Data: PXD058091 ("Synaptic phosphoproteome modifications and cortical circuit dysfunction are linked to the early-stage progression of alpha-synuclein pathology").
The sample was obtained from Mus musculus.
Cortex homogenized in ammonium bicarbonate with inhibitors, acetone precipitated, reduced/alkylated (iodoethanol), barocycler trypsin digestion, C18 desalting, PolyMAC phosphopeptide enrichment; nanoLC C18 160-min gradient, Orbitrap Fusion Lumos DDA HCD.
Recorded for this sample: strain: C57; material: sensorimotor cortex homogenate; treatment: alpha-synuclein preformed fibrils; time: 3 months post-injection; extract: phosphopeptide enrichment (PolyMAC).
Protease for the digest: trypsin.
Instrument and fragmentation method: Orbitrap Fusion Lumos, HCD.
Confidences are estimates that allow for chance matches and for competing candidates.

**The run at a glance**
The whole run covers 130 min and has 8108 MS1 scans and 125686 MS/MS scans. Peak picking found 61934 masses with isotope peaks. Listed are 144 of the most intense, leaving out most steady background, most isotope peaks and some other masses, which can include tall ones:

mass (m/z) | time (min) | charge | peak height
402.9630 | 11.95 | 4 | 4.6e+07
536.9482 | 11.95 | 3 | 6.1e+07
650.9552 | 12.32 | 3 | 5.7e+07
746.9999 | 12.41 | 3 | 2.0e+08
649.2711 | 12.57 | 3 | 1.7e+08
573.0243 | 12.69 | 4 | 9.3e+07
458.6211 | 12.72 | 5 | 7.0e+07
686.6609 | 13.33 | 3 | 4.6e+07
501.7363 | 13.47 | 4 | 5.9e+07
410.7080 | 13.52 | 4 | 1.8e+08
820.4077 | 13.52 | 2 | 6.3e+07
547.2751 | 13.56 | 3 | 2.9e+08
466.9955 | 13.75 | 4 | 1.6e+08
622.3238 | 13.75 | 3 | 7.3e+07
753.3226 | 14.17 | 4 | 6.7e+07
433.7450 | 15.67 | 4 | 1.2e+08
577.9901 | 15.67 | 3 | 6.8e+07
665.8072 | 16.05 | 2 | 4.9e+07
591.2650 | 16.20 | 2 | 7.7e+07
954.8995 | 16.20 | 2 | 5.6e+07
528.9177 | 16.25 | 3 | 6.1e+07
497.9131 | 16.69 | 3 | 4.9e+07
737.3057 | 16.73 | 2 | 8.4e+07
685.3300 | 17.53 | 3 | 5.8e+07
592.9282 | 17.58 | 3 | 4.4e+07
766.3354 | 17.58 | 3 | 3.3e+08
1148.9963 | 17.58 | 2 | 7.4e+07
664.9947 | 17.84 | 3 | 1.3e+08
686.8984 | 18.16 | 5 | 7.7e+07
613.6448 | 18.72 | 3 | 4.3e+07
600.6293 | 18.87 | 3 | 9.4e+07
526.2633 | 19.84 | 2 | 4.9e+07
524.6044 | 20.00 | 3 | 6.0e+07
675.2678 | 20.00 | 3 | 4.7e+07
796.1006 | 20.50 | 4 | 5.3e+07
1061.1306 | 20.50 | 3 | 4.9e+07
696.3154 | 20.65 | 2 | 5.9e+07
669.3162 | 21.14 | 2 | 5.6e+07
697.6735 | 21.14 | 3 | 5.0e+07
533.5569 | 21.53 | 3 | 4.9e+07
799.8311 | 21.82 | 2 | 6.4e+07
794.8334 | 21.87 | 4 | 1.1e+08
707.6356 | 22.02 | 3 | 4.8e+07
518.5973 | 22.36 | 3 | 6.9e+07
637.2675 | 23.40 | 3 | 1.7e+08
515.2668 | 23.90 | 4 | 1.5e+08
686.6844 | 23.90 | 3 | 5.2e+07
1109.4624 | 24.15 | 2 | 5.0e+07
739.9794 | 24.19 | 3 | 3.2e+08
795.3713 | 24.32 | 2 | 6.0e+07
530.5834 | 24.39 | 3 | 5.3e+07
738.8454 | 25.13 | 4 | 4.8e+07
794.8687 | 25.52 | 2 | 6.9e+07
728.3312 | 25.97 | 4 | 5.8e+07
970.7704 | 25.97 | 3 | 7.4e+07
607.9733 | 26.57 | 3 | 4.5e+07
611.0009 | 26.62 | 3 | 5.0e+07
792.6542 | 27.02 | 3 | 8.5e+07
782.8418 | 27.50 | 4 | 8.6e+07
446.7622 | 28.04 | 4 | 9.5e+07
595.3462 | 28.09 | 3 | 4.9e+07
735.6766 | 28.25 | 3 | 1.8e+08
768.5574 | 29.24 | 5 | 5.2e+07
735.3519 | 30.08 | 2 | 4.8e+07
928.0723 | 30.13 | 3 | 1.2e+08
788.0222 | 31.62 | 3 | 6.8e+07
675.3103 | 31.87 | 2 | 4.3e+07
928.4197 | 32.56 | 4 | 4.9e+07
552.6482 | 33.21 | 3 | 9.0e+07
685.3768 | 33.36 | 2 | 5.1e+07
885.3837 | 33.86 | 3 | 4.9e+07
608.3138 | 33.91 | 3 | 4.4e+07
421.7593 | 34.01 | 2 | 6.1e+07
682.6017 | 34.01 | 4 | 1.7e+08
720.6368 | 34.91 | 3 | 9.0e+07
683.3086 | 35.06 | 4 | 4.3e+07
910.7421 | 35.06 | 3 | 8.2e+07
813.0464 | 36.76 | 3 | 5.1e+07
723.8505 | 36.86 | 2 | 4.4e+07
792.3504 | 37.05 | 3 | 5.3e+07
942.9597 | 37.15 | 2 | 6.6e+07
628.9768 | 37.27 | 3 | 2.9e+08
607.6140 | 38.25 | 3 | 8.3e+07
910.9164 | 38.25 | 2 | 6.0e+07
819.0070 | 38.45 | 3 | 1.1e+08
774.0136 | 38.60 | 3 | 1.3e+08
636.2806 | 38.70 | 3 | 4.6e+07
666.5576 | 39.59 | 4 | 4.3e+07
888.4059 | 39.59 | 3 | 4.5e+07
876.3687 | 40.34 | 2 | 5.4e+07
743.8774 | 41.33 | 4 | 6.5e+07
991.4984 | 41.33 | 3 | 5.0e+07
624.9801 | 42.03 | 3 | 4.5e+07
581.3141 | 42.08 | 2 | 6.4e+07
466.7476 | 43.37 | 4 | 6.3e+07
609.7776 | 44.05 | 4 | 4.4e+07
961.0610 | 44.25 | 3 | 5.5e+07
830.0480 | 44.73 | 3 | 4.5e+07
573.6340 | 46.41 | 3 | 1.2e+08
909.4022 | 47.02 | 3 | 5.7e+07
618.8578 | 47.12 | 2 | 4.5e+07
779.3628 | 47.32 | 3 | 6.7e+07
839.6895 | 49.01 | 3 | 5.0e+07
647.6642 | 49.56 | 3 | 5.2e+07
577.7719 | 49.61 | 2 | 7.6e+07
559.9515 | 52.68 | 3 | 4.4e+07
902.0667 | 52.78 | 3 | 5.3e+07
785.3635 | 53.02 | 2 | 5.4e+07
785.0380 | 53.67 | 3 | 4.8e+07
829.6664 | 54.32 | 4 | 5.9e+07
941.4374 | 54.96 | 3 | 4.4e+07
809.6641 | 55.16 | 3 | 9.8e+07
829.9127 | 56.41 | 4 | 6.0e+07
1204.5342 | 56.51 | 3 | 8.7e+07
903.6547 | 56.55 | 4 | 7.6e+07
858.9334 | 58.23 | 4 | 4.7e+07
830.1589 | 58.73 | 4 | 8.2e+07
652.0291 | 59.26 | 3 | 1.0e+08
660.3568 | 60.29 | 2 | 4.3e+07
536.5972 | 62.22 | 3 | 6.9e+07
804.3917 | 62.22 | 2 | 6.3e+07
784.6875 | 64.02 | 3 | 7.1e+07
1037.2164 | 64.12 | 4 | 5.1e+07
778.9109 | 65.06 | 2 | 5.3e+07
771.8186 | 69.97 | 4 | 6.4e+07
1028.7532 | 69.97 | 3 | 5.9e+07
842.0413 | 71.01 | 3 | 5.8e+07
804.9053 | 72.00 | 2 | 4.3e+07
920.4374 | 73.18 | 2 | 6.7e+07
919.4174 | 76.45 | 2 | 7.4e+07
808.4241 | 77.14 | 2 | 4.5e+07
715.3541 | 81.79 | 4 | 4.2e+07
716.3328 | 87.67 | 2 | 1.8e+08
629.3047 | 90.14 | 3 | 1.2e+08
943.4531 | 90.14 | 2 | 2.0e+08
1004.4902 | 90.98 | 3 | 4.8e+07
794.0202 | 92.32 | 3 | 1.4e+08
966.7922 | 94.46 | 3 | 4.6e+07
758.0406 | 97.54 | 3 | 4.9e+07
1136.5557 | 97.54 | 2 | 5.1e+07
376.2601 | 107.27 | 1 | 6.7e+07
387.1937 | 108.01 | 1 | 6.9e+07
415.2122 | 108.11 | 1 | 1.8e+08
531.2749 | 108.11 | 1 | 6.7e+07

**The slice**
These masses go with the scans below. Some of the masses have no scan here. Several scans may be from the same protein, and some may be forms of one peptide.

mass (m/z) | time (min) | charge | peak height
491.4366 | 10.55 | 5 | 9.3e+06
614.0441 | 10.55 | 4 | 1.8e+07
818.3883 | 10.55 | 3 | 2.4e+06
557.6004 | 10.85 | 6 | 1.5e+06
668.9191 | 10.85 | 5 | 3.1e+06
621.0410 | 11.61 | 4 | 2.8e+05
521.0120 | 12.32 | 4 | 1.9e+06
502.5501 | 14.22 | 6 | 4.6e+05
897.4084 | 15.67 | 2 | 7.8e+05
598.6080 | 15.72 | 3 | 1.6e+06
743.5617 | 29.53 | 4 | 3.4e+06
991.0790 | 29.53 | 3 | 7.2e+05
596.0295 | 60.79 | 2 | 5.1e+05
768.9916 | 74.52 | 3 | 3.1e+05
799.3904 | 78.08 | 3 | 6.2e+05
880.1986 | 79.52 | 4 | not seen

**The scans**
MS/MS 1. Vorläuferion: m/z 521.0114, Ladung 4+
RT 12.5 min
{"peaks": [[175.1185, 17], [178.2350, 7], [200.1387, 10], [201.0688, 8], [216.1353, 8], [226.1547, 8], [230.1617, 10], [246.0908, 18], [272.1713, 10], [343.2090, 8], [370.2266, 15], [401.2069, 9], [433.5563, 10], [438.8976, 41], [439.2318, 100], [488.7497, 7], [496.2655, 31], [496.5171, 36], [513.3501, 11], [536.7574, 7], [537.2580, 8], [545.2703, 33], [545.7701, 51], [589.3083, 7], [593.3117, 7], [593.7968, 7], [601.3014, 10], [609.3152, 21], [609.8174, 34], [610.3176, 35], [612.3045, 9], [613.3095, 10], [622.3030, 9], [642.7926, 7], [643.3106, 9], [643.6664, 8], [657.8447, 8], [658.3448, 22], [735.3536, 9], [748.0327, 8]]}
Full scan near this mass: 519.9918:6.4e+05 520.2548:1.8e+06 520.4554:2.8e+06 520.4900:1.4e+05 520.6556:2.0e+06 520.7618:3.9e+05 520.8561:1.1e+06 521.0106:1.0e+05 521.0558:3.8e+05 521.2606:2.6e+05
ID: LRQQSSSSKGDS(ph)PELKPR at M+1 (prob. 0.20); or LRQQSSSS(ph)KGDSPELKPR at M+1 (prob. 0.15); or LRQQSS(ph)SSKGDSPELKPR at M+1 (prob. 0.10); or LRQQSSS(ph)SKGDSPELKPR at M+1 (prob. 0.10)
These differ only in where the modification sits.
Source protein: Disabled homolog 2-interacting protein (Dab2ip, Q3UHC7), if the peptide is right
Explained peaks (first sequence): 175.1185 (y1+ +R), 272.1713 (y2+ +P), 513.3501 (y4+ +LK), 370.2266 (y6++ +PE), 622.3030 (b12-H3PO4++), 735.3536 (b14-H3PO4++), 496.2655 (parent-H3PO4++++), 496.5171 (parent-H3PO4++++ isotope)

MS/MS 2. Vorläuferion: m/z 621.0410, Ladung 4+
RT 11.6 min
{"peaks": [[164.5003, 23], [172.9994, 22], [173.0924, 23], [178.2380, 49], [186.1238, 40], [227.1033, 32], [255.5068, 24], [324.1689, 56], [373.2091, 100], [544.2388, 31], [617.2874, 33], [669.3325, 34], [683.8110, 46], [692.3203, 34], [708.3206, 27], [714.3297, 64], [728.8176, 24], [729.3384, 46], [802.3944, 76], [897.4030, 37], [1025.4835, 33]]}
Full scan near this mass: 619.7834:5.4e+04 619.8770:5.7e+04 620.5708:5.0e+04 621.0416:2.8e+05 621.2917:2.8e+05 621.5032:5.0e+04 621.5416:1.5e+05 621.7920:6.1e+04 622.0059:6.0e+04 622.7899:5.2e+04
ID: (fo)-QGKPEEEAKPDEQGQDEGKPEK (prob. 0.35)
Source protein: Transcription elongation factor A protein-like 3 (Tceal3, Q8R0A5), if the peptide is right
Explained peaks: 373.2091 (y3+ +PEK), 802.3944 (y7+), 728.8176 (y13++), 897.4030 (b8+), 1025.4835 (b9+ +K), 683.8110 (b12++ +PDE), 324.1689 (b3-H2O+), 186.1238 (int. GK), 227.1033 (int. PE)

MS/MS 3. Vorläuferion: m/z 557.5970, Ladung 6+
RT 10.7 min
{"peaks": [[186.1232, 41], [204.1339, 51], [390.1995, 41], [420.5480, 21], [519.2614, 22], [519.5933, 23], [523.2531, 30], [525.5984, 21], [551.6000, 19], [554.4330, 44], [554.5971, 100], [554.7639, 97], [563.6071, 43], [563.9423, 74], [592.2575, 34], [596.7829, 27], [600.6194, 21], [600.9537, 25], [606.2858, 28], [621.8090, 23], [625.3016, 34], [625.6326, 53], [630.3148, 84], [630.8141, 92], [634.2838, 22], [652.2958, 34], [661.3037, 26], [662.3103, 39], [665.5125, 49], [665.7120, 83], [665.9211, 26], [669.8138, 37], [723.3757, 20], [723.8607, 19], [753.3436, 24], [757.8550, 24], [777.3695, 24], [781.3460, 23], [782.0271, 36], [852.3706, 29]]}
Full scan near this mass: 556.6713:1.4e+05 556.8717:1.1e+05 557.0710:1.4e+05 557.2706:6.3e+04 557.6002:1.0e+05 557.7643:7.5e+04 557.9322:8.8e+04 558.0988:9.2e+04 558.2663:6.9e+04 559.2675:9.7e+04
ID: QGKPEEEAKPDEQGQDEGKPEKQ(deam)GKSDGEGK (prob. 0.35); or QGKPEEEAKPDEQGQDEGKPEKQGKSDGEGK at M+1 (prob. 0.15); or QGKPEEEAKPDEQGQ(deam)DEGKPEKQGKSDGEGK (prob. 0.15); or QGKPEEEAKPDEQ(deam)GQDEGKPEKQGKSDGEGK (prob. 0.10)
Source protein: Transcription elongation factor A protein-like 3 (Tceal3, Q8R0A5), if the peptide is right
Explained peaks (first sequence): 204.1339 (y2+ +GK), 390.1995 (y4+ +GE), 592.2575 (y6+ +SD), 777.3695 (y8+ +GK), 630.8141 (y12++), 723.3757 (y14++ +GK), 525.5984 (y15+++ +E), 563.9423 (y16+++ +D), 625.6326 (y18+++ +GQ), 782.0271 (y22+++), 669.8138 (b12++), 186.1232 (y2-H2O+), 621.8090 (y12-H2O++), 523.2531 (b5-NH3+), 652.2958 (b6-NH3+), 781.3460 (b7-NH3+), 852.3706 (b8-NH3+), 596.7829 (b11-NH3++), 661.3037 (b12-NH3++), 753.3436 (b14-H2O++), 554.5971 (parent-H2O^6), 554.7639 (parent-NH3^6)

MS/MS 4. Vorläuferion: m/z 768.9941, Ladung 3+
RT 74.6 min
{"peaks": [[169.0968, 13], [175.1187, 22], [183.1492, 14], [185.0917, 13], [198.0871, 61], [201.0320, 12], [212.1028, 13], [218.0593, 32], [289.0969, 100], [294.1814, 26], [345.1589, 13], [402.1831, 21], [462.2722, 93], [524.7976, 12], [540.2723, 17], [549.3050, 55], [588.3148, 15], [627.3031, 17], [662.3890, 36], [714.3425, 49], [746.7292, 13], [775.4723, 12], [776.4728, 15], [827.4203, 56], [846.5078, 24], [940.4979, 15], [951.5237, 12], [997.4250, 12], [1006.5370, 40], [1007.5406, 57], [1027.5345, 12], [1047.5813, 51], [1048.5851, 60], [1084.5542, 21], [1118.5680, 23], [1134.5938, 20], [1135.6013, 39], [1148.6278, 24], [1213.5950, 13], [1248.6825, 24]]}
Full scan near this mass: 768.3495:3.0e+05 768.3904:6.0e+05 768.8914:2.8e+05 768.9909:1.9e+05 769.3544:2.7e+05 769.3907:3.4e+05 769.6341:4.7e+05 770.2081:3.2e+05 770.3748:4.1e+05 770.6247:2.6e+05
ID: SS(ph)AGS(ph)LESNVEGSIISSPHMR (prob. 0.20); or S(ph)SAGS(ph)LESNVEGSIISSPHMR (prob. 0.15); or SS(ph)AGSLES(ph)NVEGSIISSPHMR (prob. 0.15); or SSAGS(ph)LES(ph)NVEGSIISSPHMR (prob. 0.15)
These differ only in where the modification sits.
Source protein: IQ motif and Sec7 domain 1 (Iqsec1, E9PUA3), if the peptide is right
Explained peaks (first sequence): 175.1187 (y1+ +R), 540.2723 (y4+ +PHM), 627.3031 (y5+ +S), 714.3425 (y6+ +S), 827.4203 (y7+ +I), 940.4979 (y8+ +I), 1027.5345 (y9+ +S), 1084.5542 (y10+ +G), 1213.5950 (y11+ +E)
Looks chimeric with: GC(cam)ALQC(cam)AILSPAFK (2+), giving 218.0593 (b2+), 289.0969 (b3+), 294.1814 (y2+), 402.1831 (b4+), 462.2722 (y4+), 549.3050 (y5+), 662.3890 (y6+), 775.4723 (y7+), 846.5078 (y8+), 1006.5370 (y9+), 1134.5938 (y10+)

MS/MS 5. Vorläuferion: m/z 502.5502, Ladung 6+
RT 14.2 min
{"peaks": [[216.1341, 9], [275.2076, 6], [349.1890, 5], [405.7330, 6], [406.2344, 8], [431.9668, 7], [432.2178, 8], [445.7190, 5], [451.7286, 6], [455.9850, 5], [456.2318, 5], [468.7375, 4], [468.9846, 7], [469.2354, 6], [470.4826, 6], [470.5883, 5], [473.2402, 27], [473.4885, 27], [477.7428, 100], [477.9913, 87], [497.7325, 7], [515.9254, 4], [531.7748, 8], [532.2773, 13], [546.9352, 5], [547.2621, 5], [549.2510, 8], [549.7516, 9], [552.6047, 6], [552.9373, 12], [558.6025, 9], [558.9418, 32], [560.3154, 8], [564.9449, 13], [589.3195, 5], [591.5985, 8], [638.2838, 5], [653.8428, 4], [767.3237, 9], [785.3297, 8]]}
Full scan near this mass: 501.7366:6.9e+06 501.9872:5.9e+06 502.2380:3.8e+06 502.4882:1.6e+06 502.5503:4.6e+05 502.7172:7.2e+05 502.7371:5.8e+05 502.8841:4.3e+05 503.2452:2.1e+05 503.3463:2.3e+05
ID: EGKPEDEVEPEDEEKS(ph)DEDEKPDKK (prob. 0.60)
Source protein: Transcription elongation factor A protein-like 3 (Tceal3, Q8R0A5), if the peptide is right
Explained peaks: 275.2076 (y2+ +KK), 785.3297 (b7+), 638.2838 (b6-H2O+), 767.3237 (b7-H2O+)

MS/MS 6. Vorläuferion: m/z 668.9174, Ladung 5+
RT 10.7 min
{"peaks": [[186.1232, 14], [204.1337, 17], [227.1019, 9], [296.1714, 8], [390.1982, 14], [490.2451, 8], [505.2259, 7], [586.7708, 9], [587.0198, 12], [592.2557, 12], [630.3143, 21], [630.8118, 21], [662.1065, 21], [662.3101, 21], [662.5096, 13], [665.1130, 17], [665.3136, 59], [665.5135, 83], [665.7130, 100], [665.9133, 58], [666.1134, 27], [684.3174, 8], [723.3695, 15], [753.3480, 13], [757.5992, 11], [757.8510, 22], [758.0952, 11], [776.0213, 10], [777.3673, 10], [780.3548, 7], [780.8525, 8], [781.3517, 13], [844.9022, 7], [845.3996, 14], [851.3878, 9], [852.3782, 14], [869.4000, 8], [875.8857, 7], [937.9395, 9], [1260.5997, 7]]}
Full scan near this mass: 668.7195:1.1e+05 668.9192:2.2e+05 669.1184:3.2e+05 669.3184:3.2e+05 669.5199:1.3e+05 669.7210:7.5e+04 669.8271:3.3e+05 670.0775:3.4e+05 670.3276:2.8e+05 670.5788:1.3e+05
ID: QGKPEEEAKPDEQGQDEGKPEKQ(deam)GKSDGEGK (prob. 0.75)
Source protein: Transcription elongation factor A protein-like 3 (Tceal3, Q8R0A5), if the peptide is right
Explained peaks: 204.1337 (y2+ +GK), 390.1982 (y4+ +GE), 505.2259 (y5+ +D), 592.2557 (y6+ +S), 777.3673 (y8+ +GK), 1260.5997 (y12+), 630.8118 (y12++), 723.3695 (y14++ +GK), 845.3996 (y16++ +DE), 937.9395 (y18++ +GQ), 869.4000 (b8+), 186.1232 (y2-H2O+), 296.1714 (b3-H2O+), 780.3548 (b7-H2O+), 851.3878 (b8-H2O+), 852.3782 (b8-NH3+), 490.2451 (b9-H2O++), 753.3480 (b14-H2O++), 665.3136 (parent-H2O^5), 665.5135 (parent-NH3^5), 227.1019 (int. PE), 684.3174 (int. PEEEAK), 665.7130 (parent-NH3^5 isotope), 665.9133 (parent-NH3^5 2nd isotope), 666.1134 (parent-NH3^5 3rd isotope)

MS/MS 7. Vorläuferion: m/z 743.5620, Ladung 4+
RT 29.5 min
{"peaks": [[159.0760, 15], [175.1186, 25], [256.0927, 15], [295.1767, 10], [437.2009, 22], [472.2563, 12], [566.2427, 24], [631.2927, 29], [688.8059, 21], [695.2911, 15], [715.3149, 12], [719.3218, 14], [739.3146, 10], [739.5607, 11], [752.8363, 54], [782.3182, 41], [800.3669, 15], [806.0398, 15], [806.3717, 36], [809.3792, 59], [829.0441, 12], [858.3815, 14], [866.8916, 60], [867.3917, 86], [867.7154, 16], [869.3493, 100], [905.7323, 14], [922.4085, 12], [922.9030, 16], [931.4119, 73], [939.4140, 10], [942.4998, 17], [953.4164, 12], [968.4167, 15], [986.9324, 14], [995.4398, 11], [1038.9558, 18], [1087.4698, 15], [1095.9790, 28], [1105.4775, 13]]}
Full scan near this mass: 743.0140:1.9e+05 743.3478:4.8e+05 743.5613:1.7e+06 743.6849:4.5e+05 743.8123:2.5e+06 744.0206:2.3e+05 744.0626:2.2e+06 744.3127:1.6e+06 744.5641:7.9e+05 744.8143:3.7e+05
ID: GTDDS(ph)PKNSQEDLQDRHVSSEEMMR (prob. 0.95)
Source protein: Transcription elongation factor A protein-like 3 (Tceal3, Q8R0A5) (or a close relative)
Explained peaks: 175.1186 (y1+ +R), 437.2009 (y3+ +MM), 566.2427 (y4+ +E), 695.2911 (y5+ +E), 782.3182 (y6+ +S), 869.3493 (y7+ +S), 968.4167 (y8+ +V), 1105.4775 (y9+ +H), 631.2927 (y10++ +R), 688.8059 (y11++ +D), 752.8363 (y12++ +Q), 809.3792 (y13++ +L), 866.8916 (y14++ +D), 931.4119 (y15++ +E), 995.4398 (y16++ +Q), 1038.9558 (y17++ +S), 1095.9790 (y18++ +N), 806.0398 (y20+++ +PK), 159.0760 (b2+ +GT), 1087.4698 (y9-H2O+), 800.3669 (y13-H2O++), 858.3815 (y14-NH3++), 922.4085 (y15-H2O++), 922.9030 (y15-NH3++), 986.9324 (y16-NH3++), 256.0927 (b3-H2O+), 953.4164 (b17-H3PO4++), 806.3717 (y20+++ isotope), 867.3917 (y14++ isotope)

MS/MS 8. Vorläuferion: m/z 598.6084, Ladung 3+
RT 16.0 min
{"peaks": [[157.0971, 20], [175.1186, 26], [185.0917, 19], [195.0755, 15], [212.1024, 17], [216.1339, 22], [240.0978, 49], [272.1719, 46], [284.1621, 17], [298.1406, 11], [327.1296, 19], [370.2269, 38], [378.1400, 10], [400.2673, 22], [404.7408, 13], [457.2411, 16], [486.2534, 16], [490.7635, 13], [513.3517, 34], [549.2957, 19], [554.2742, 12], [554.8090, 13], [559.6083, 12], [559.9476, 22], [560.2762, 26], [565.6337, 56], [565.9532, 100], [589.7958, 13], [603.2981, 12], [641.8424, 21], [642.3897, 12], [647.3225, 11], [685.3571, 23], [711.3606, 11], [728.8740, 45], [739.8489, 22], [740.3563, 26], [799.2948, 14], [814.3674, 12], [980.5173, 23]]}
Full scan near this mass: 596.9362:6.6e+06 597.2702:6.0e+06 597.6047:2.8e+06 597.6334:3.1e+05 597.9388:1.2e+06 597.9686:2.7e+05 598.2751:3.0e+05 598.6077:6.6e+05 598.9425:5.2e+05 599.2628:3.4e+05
ID: (pyro)-QQSSSSKGDS(ph)PELKPR (prob. 0.99)
Source protein: Disabled homolog 2-interacting protein (Dab2ip, Q3UHC7)
Explained peaks: 175.1186 (y1+ +R), 272.1719 (y2+ +P), 400.2673 (y3+ +K), 513.3517 (y4+ +L), 642.3897 (y5+ +E), 370.2269 (y6++ +P), 240.0978 (b2+ +(pyro)-QQ), 327.1296 (b3+ +S), 404.7408 (y7-H3PO4++), 980.5173 (y9-H3PO4+), 490.7635 (y9-H3PO4++), 554.8090 (y10-H3PO4++), 641.8424 (y12-H3PO4++), 685.3571 (y13-H3PO4++), 728.8740 (y14-H3PO4++), 212.1024 (a2+), 565.9532 (parent-H3PO4+++), 216.1339 (int. SK)

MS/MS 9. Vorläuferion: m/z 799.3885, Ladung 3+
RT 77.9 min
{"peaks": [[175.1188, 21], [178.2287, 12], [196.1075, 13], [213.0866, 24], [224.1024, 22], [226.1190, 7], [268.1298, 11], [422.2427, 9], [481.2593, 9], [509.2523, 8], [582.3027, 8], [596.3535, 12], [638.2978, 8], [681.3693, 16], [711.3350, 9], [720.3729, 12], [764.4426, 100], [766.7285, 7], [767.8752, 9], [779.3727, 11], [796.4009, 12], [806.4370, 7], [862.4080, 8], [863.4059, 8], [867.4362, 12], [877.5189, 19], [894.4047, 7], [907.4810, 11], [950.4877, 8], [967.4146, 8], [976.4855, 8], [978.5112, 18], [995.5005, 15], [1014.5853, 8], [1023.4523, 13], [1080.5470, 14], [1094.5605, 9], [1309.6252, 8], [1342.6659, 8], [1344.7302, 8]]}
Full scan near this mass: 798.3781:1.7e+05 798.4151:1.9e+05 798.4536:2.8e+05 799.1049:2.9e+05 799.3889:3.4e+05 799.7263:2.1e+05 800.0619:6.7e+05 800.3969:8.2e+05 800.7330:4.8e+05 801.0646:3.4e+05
ID: S(ph)PTMEQAVQTASAHLPAPAPVGR (prob. 0.75); or SPT(ph)MEQAVQTASAHLPAPAPVGR (prob. 0.10)
These differ only in where the modification sits.
Source protein: Protein LSM14 homolog A (Lsm14a, Q8K2F8)
Explained peaks (first sequence): 175.1188 (y1+ +R), 596.3535 (y6+), 764.4426 (y8+ +PA), 877.5189 (y9+ +L), 1014.5853 (y10+ +H), 1344.7302 (y14+), 950.4877 (y19++), 268.1298 (b3-H3PO4+), 711.3350 (b14-H3PO4++), 767.8752 (b15-H3PO4++), 766.7285 (parent-H3PO4+++), 422.2427 (int. PAPVG)

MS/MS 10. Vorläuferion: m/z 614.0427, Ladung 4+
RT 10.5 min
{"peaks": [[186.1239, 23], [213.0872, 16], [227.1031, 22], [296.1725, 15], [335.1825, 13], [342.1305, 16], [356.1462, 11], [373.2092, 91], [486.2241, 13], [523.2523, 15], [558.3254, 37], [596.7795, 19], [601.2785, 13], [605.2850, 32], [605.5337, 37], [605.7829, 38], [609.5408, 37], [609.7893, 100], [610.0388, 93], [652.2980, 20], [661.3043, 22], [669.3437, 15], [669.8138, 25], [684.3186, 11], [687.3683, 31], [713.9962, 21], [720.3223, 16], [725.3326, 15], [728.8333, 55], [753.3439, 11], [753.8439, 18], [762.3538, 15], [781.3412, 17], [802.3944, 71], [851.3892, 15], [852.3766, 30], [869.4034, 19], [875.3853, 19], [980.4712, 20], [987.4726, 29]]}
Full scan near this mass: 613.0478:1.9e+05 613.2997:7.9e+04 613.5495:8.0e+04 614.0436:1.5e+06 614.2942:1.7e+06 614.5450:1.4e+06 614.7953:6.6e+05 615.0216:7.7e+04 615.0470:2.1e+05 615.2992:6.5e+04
ID: QGKPEEEAKPDEQGQDEGKPEK (prob. 0.99)
Source protein: Transcription elongation factor A protein-like 3 (Tceal3, Q8R0A5)
Explained peaks: 373.2092 (y3+ +PEK), 558.3254 (y5+ +GK), 687.3683 (y6+ +E), 802.3944 (y7+ +D), 987.4726 (y9+ +GQ), 728.8333 (y13++), 486.2241 (y13+++), 713.9962 (y19+++), 869.4034 (b8+), 669.8138 (b12++), 762.3538 (b14++ +QG), 335.1825 (y6-H2O++), 720.3223 (y13-NH3++), 296.1725 (b3-H2O+), 523.2523 (b5-NH3+), 652.2980 (b6-NH3+), 781.3412 (b7-NH3+), 851.3892 (b8-H2O+), 852.3766 (b8-NH3+), 980.4712 (b9-NH3+), 596.7795 (b11-NH3++), 661.3043 (b12-NH3++), 725.3326 (b13-NH3++), 753.3439 (b14-H2O++), 753.8439 (b14-NH3++), 875.3853 (b16-NH3++), 609.5408 (parent-H2O++++), 609.7893 (parent-NH3++++), 186.1239 (int. GK), 213.0872 (int. PD), 227.1031 (int. PE), 342.1305 (int. PDE), 356.1462 (int. PEE), 684.3186 (int. PEEEAK), 610.0388 (parent-NH3++++ isotope)

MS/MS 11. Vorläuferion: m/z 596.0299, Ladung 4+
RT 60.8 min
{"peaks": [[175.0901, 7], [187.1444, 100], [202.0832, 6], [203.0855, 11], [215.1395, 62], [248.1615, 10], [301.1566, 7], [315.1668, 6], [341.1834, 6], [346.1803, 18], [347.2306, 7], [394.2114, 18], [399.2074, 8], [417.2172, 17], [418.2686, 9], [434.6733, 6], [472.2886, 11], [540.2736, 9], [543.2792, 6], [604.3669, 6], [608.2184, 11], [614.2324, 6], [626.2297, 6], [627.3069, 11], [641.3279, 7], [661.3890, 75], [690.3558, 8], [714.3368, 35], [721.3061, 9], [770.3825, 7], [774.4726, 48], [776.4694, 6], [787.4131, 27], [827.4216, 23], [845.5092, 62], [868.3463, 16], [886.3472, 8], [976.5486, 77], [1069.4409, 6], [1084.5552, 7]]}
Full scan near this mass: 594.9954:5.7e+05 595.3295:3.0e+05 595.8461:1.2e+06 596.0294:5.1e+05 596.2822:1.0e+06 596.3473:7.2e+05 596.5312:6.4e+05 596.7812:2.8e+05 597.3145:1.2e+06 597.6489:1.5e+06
ID: RSS(ph)AGSLESNVEGSIISSPHMR (prob. 0.40); or RS(ph)SAGSLESNVEGSIISSPHMR (prob. 0.40); or RSSAGS(ph)LESNVEGSIISSPHMR (prob. 0.10)
These differ only in where the modification sits.
Source protein: IQ motif and Sec7 domain 1 (Iqsec1, E9PUA3)
Explained peaks (first sequence): 540.2736 (y4+), 627.3069 (y5+ +S), 714.3368 (y6+ +S), 827.4216 (y7+ +I), 1084.5552 (y10+ +GSI), 626.2297 (b6+), 868.3463 (b8+ +LE), 434.6733 (b8++), 1069.4409 (b10+ +SN), 721.3061 (b14++), 608.2184 (b6-H2O+), 641.3279 (b7-H3PO4+), 770.3825 (b8-H3PO4+)
Looks chimeric with: TLMALGSVAVTK (2+), giving 215.1395 (b2+), 248.1615 (y2+), 346.1803 (b3+), 347.2306 (y3+), 417.2172 (b4+), 418.2686 (y4+), 604.3669 (y6+), 661.3890 (y7+), 774.4726 (y8+), 845.5092 (y9+), 976.5486 (y10+)

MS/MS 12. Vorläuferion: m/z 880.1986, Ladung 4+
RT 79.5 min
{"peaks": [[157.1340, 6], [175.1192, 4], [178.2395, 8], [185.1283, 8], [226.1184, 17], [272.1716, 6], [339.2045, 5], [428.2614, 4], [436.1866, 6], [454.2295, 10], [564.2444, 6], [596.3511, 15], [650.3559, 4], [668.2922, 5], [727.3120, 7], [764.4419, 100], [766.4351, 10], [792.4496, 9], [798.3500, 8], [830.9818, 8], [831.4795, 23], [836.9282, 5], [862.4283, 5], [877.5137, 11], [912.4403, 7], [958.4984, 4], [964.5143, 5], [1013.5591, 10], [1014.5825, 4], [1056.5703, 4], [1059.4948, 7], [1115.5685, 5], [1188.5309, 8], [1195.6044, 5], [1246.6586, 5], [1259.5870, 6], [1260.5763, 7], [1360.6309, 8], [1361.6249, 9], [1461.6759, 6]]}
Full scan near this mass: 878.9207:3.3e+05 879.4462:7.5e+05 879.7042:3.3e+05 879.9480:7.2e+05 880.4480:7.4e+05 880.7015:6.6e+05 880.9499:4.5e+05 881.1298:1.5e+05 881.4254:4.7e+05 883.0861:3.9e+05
ID: SSPQLDPLRKS(ph)PTMEQAVQTASAHLPAPAPVGR (prob. 0.20); or SS(ph)PQLDPLRKSPTMEQAVQTASAHLPAPAPVGR (prob. 0.20); or S(ph)SPQLDPLRKSPTMEQAVQTASAHLPAPAPVGR (prob. 0.10); or SSPQLDPLRKSPTMEQAVQTAS(ph)AHLPAPAPVGR (prob. 0.05)
These differ only in where the modification sits.
Source protein: Protein LSM14 homolog A (Lsm14a, Q8K2F8), if the peptide is right
Explained peaks (first sequence): 175.1192 (y1+ +R), 428.2614 (y4+ +PVG), 596.3511 (y6+ +PA), 764.4419 (y8+ +PA), 1014.5825 (y10+ +HL), 650.3559 (y7-NH3+), 339.2045 (int. PQL), 454.2295 (int. PQLD)
Looks chimeric with: LALTTAEFLAYQC(cam)EK (2+), giving 185.1283 (b2+), 436.1866 (y3+), 564.2444 (y4+), 727.3120 (y5+), 798.3500 (y6+)

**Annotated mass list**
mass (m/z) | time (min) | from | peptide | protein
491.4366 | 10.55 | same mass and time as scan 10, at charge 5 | QGKPEEEAKPDEQGQDEGKPEK | Tceal3
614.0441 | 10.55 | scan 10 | QGKPEEEAKPDEQGQDEGKPEK | Tceal3
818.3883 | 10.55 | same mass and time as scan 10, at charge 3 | QGKPEEEAKPDEQGQDEGKPEK | Tceal3
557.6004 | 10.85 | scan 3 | QGKPEEEAKPDEQGQDEGKPEKQ(deam)GKSDGEGK (only a guess) | Tceal3, if the peptide is right
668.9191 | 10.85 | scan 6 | QGKPEEEAKPDEQGQDEGKPEKQ(deam)GKSDGEGK (uncertain) | Tceal3, if the peptide is right
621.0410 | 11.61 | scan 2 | (fo)-QGKPEEEAKPDEQGQDEGKPEK (only a guess) | Tceal3, if the peptide is right
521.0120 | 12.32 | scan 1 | LRQQSSSSKGDS(ph)PELKPR at M+1 (only a guess) | Dab2ip, if the peptide is right
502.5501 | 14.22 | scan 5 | EGKPEDEVEPEDEEKS(ph)DEDEKPDKK (uncertain) | Tceal3, if the peptide is right
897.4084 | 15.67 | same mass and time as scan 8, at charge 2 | (pyro)-QQSSSSKGDS(ph)PELKPR | Dab2ip
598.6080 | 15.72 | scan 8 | (pyro)-QQSSSSKGDS(ph)PELKPR | Dab2ip
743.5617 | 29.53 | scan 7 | GTDDS(ph)PKNSQEDLQDRHVSSEEMMR | Tceal3 (or a close relative)
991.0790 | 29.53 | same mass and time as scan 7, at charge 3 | GTDDS(ph)PKNSQEDLQDRHVSSEEMMR | Tceal3 (or a close relative)
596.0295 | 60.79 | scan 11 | RSS(ph)AGSLESNVEGSIISSPHMR (site uncertain) | Iqsec1
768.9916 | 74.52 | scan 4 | SS(ph)AGS(ph)LESNVEGSIISSPHMR (only a guess) | Iqsec1, if the peptide is right
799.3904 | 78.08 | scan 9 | S(ph)PTMEQAVQTASAHLPAPAPVGR (site uncertain) | Lsm14a
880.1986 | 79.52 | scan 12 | SSPQLDPLRKS(ph)PTMEQAVQTASAHLPAPAPVGR (only a guess) | Lsm14a, if the peptide is right

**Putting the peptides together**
- Scans 7 and 10: 2 peptides of Transcription elongation factor A protein-like 3 (Tceal3, Q8R0A5). These scans cover residues 46-67 and 116-140 of its 200 residues. 1 of the peptides could also come from a close relative. Scans 2, 3, 5 and 6 may belong here too.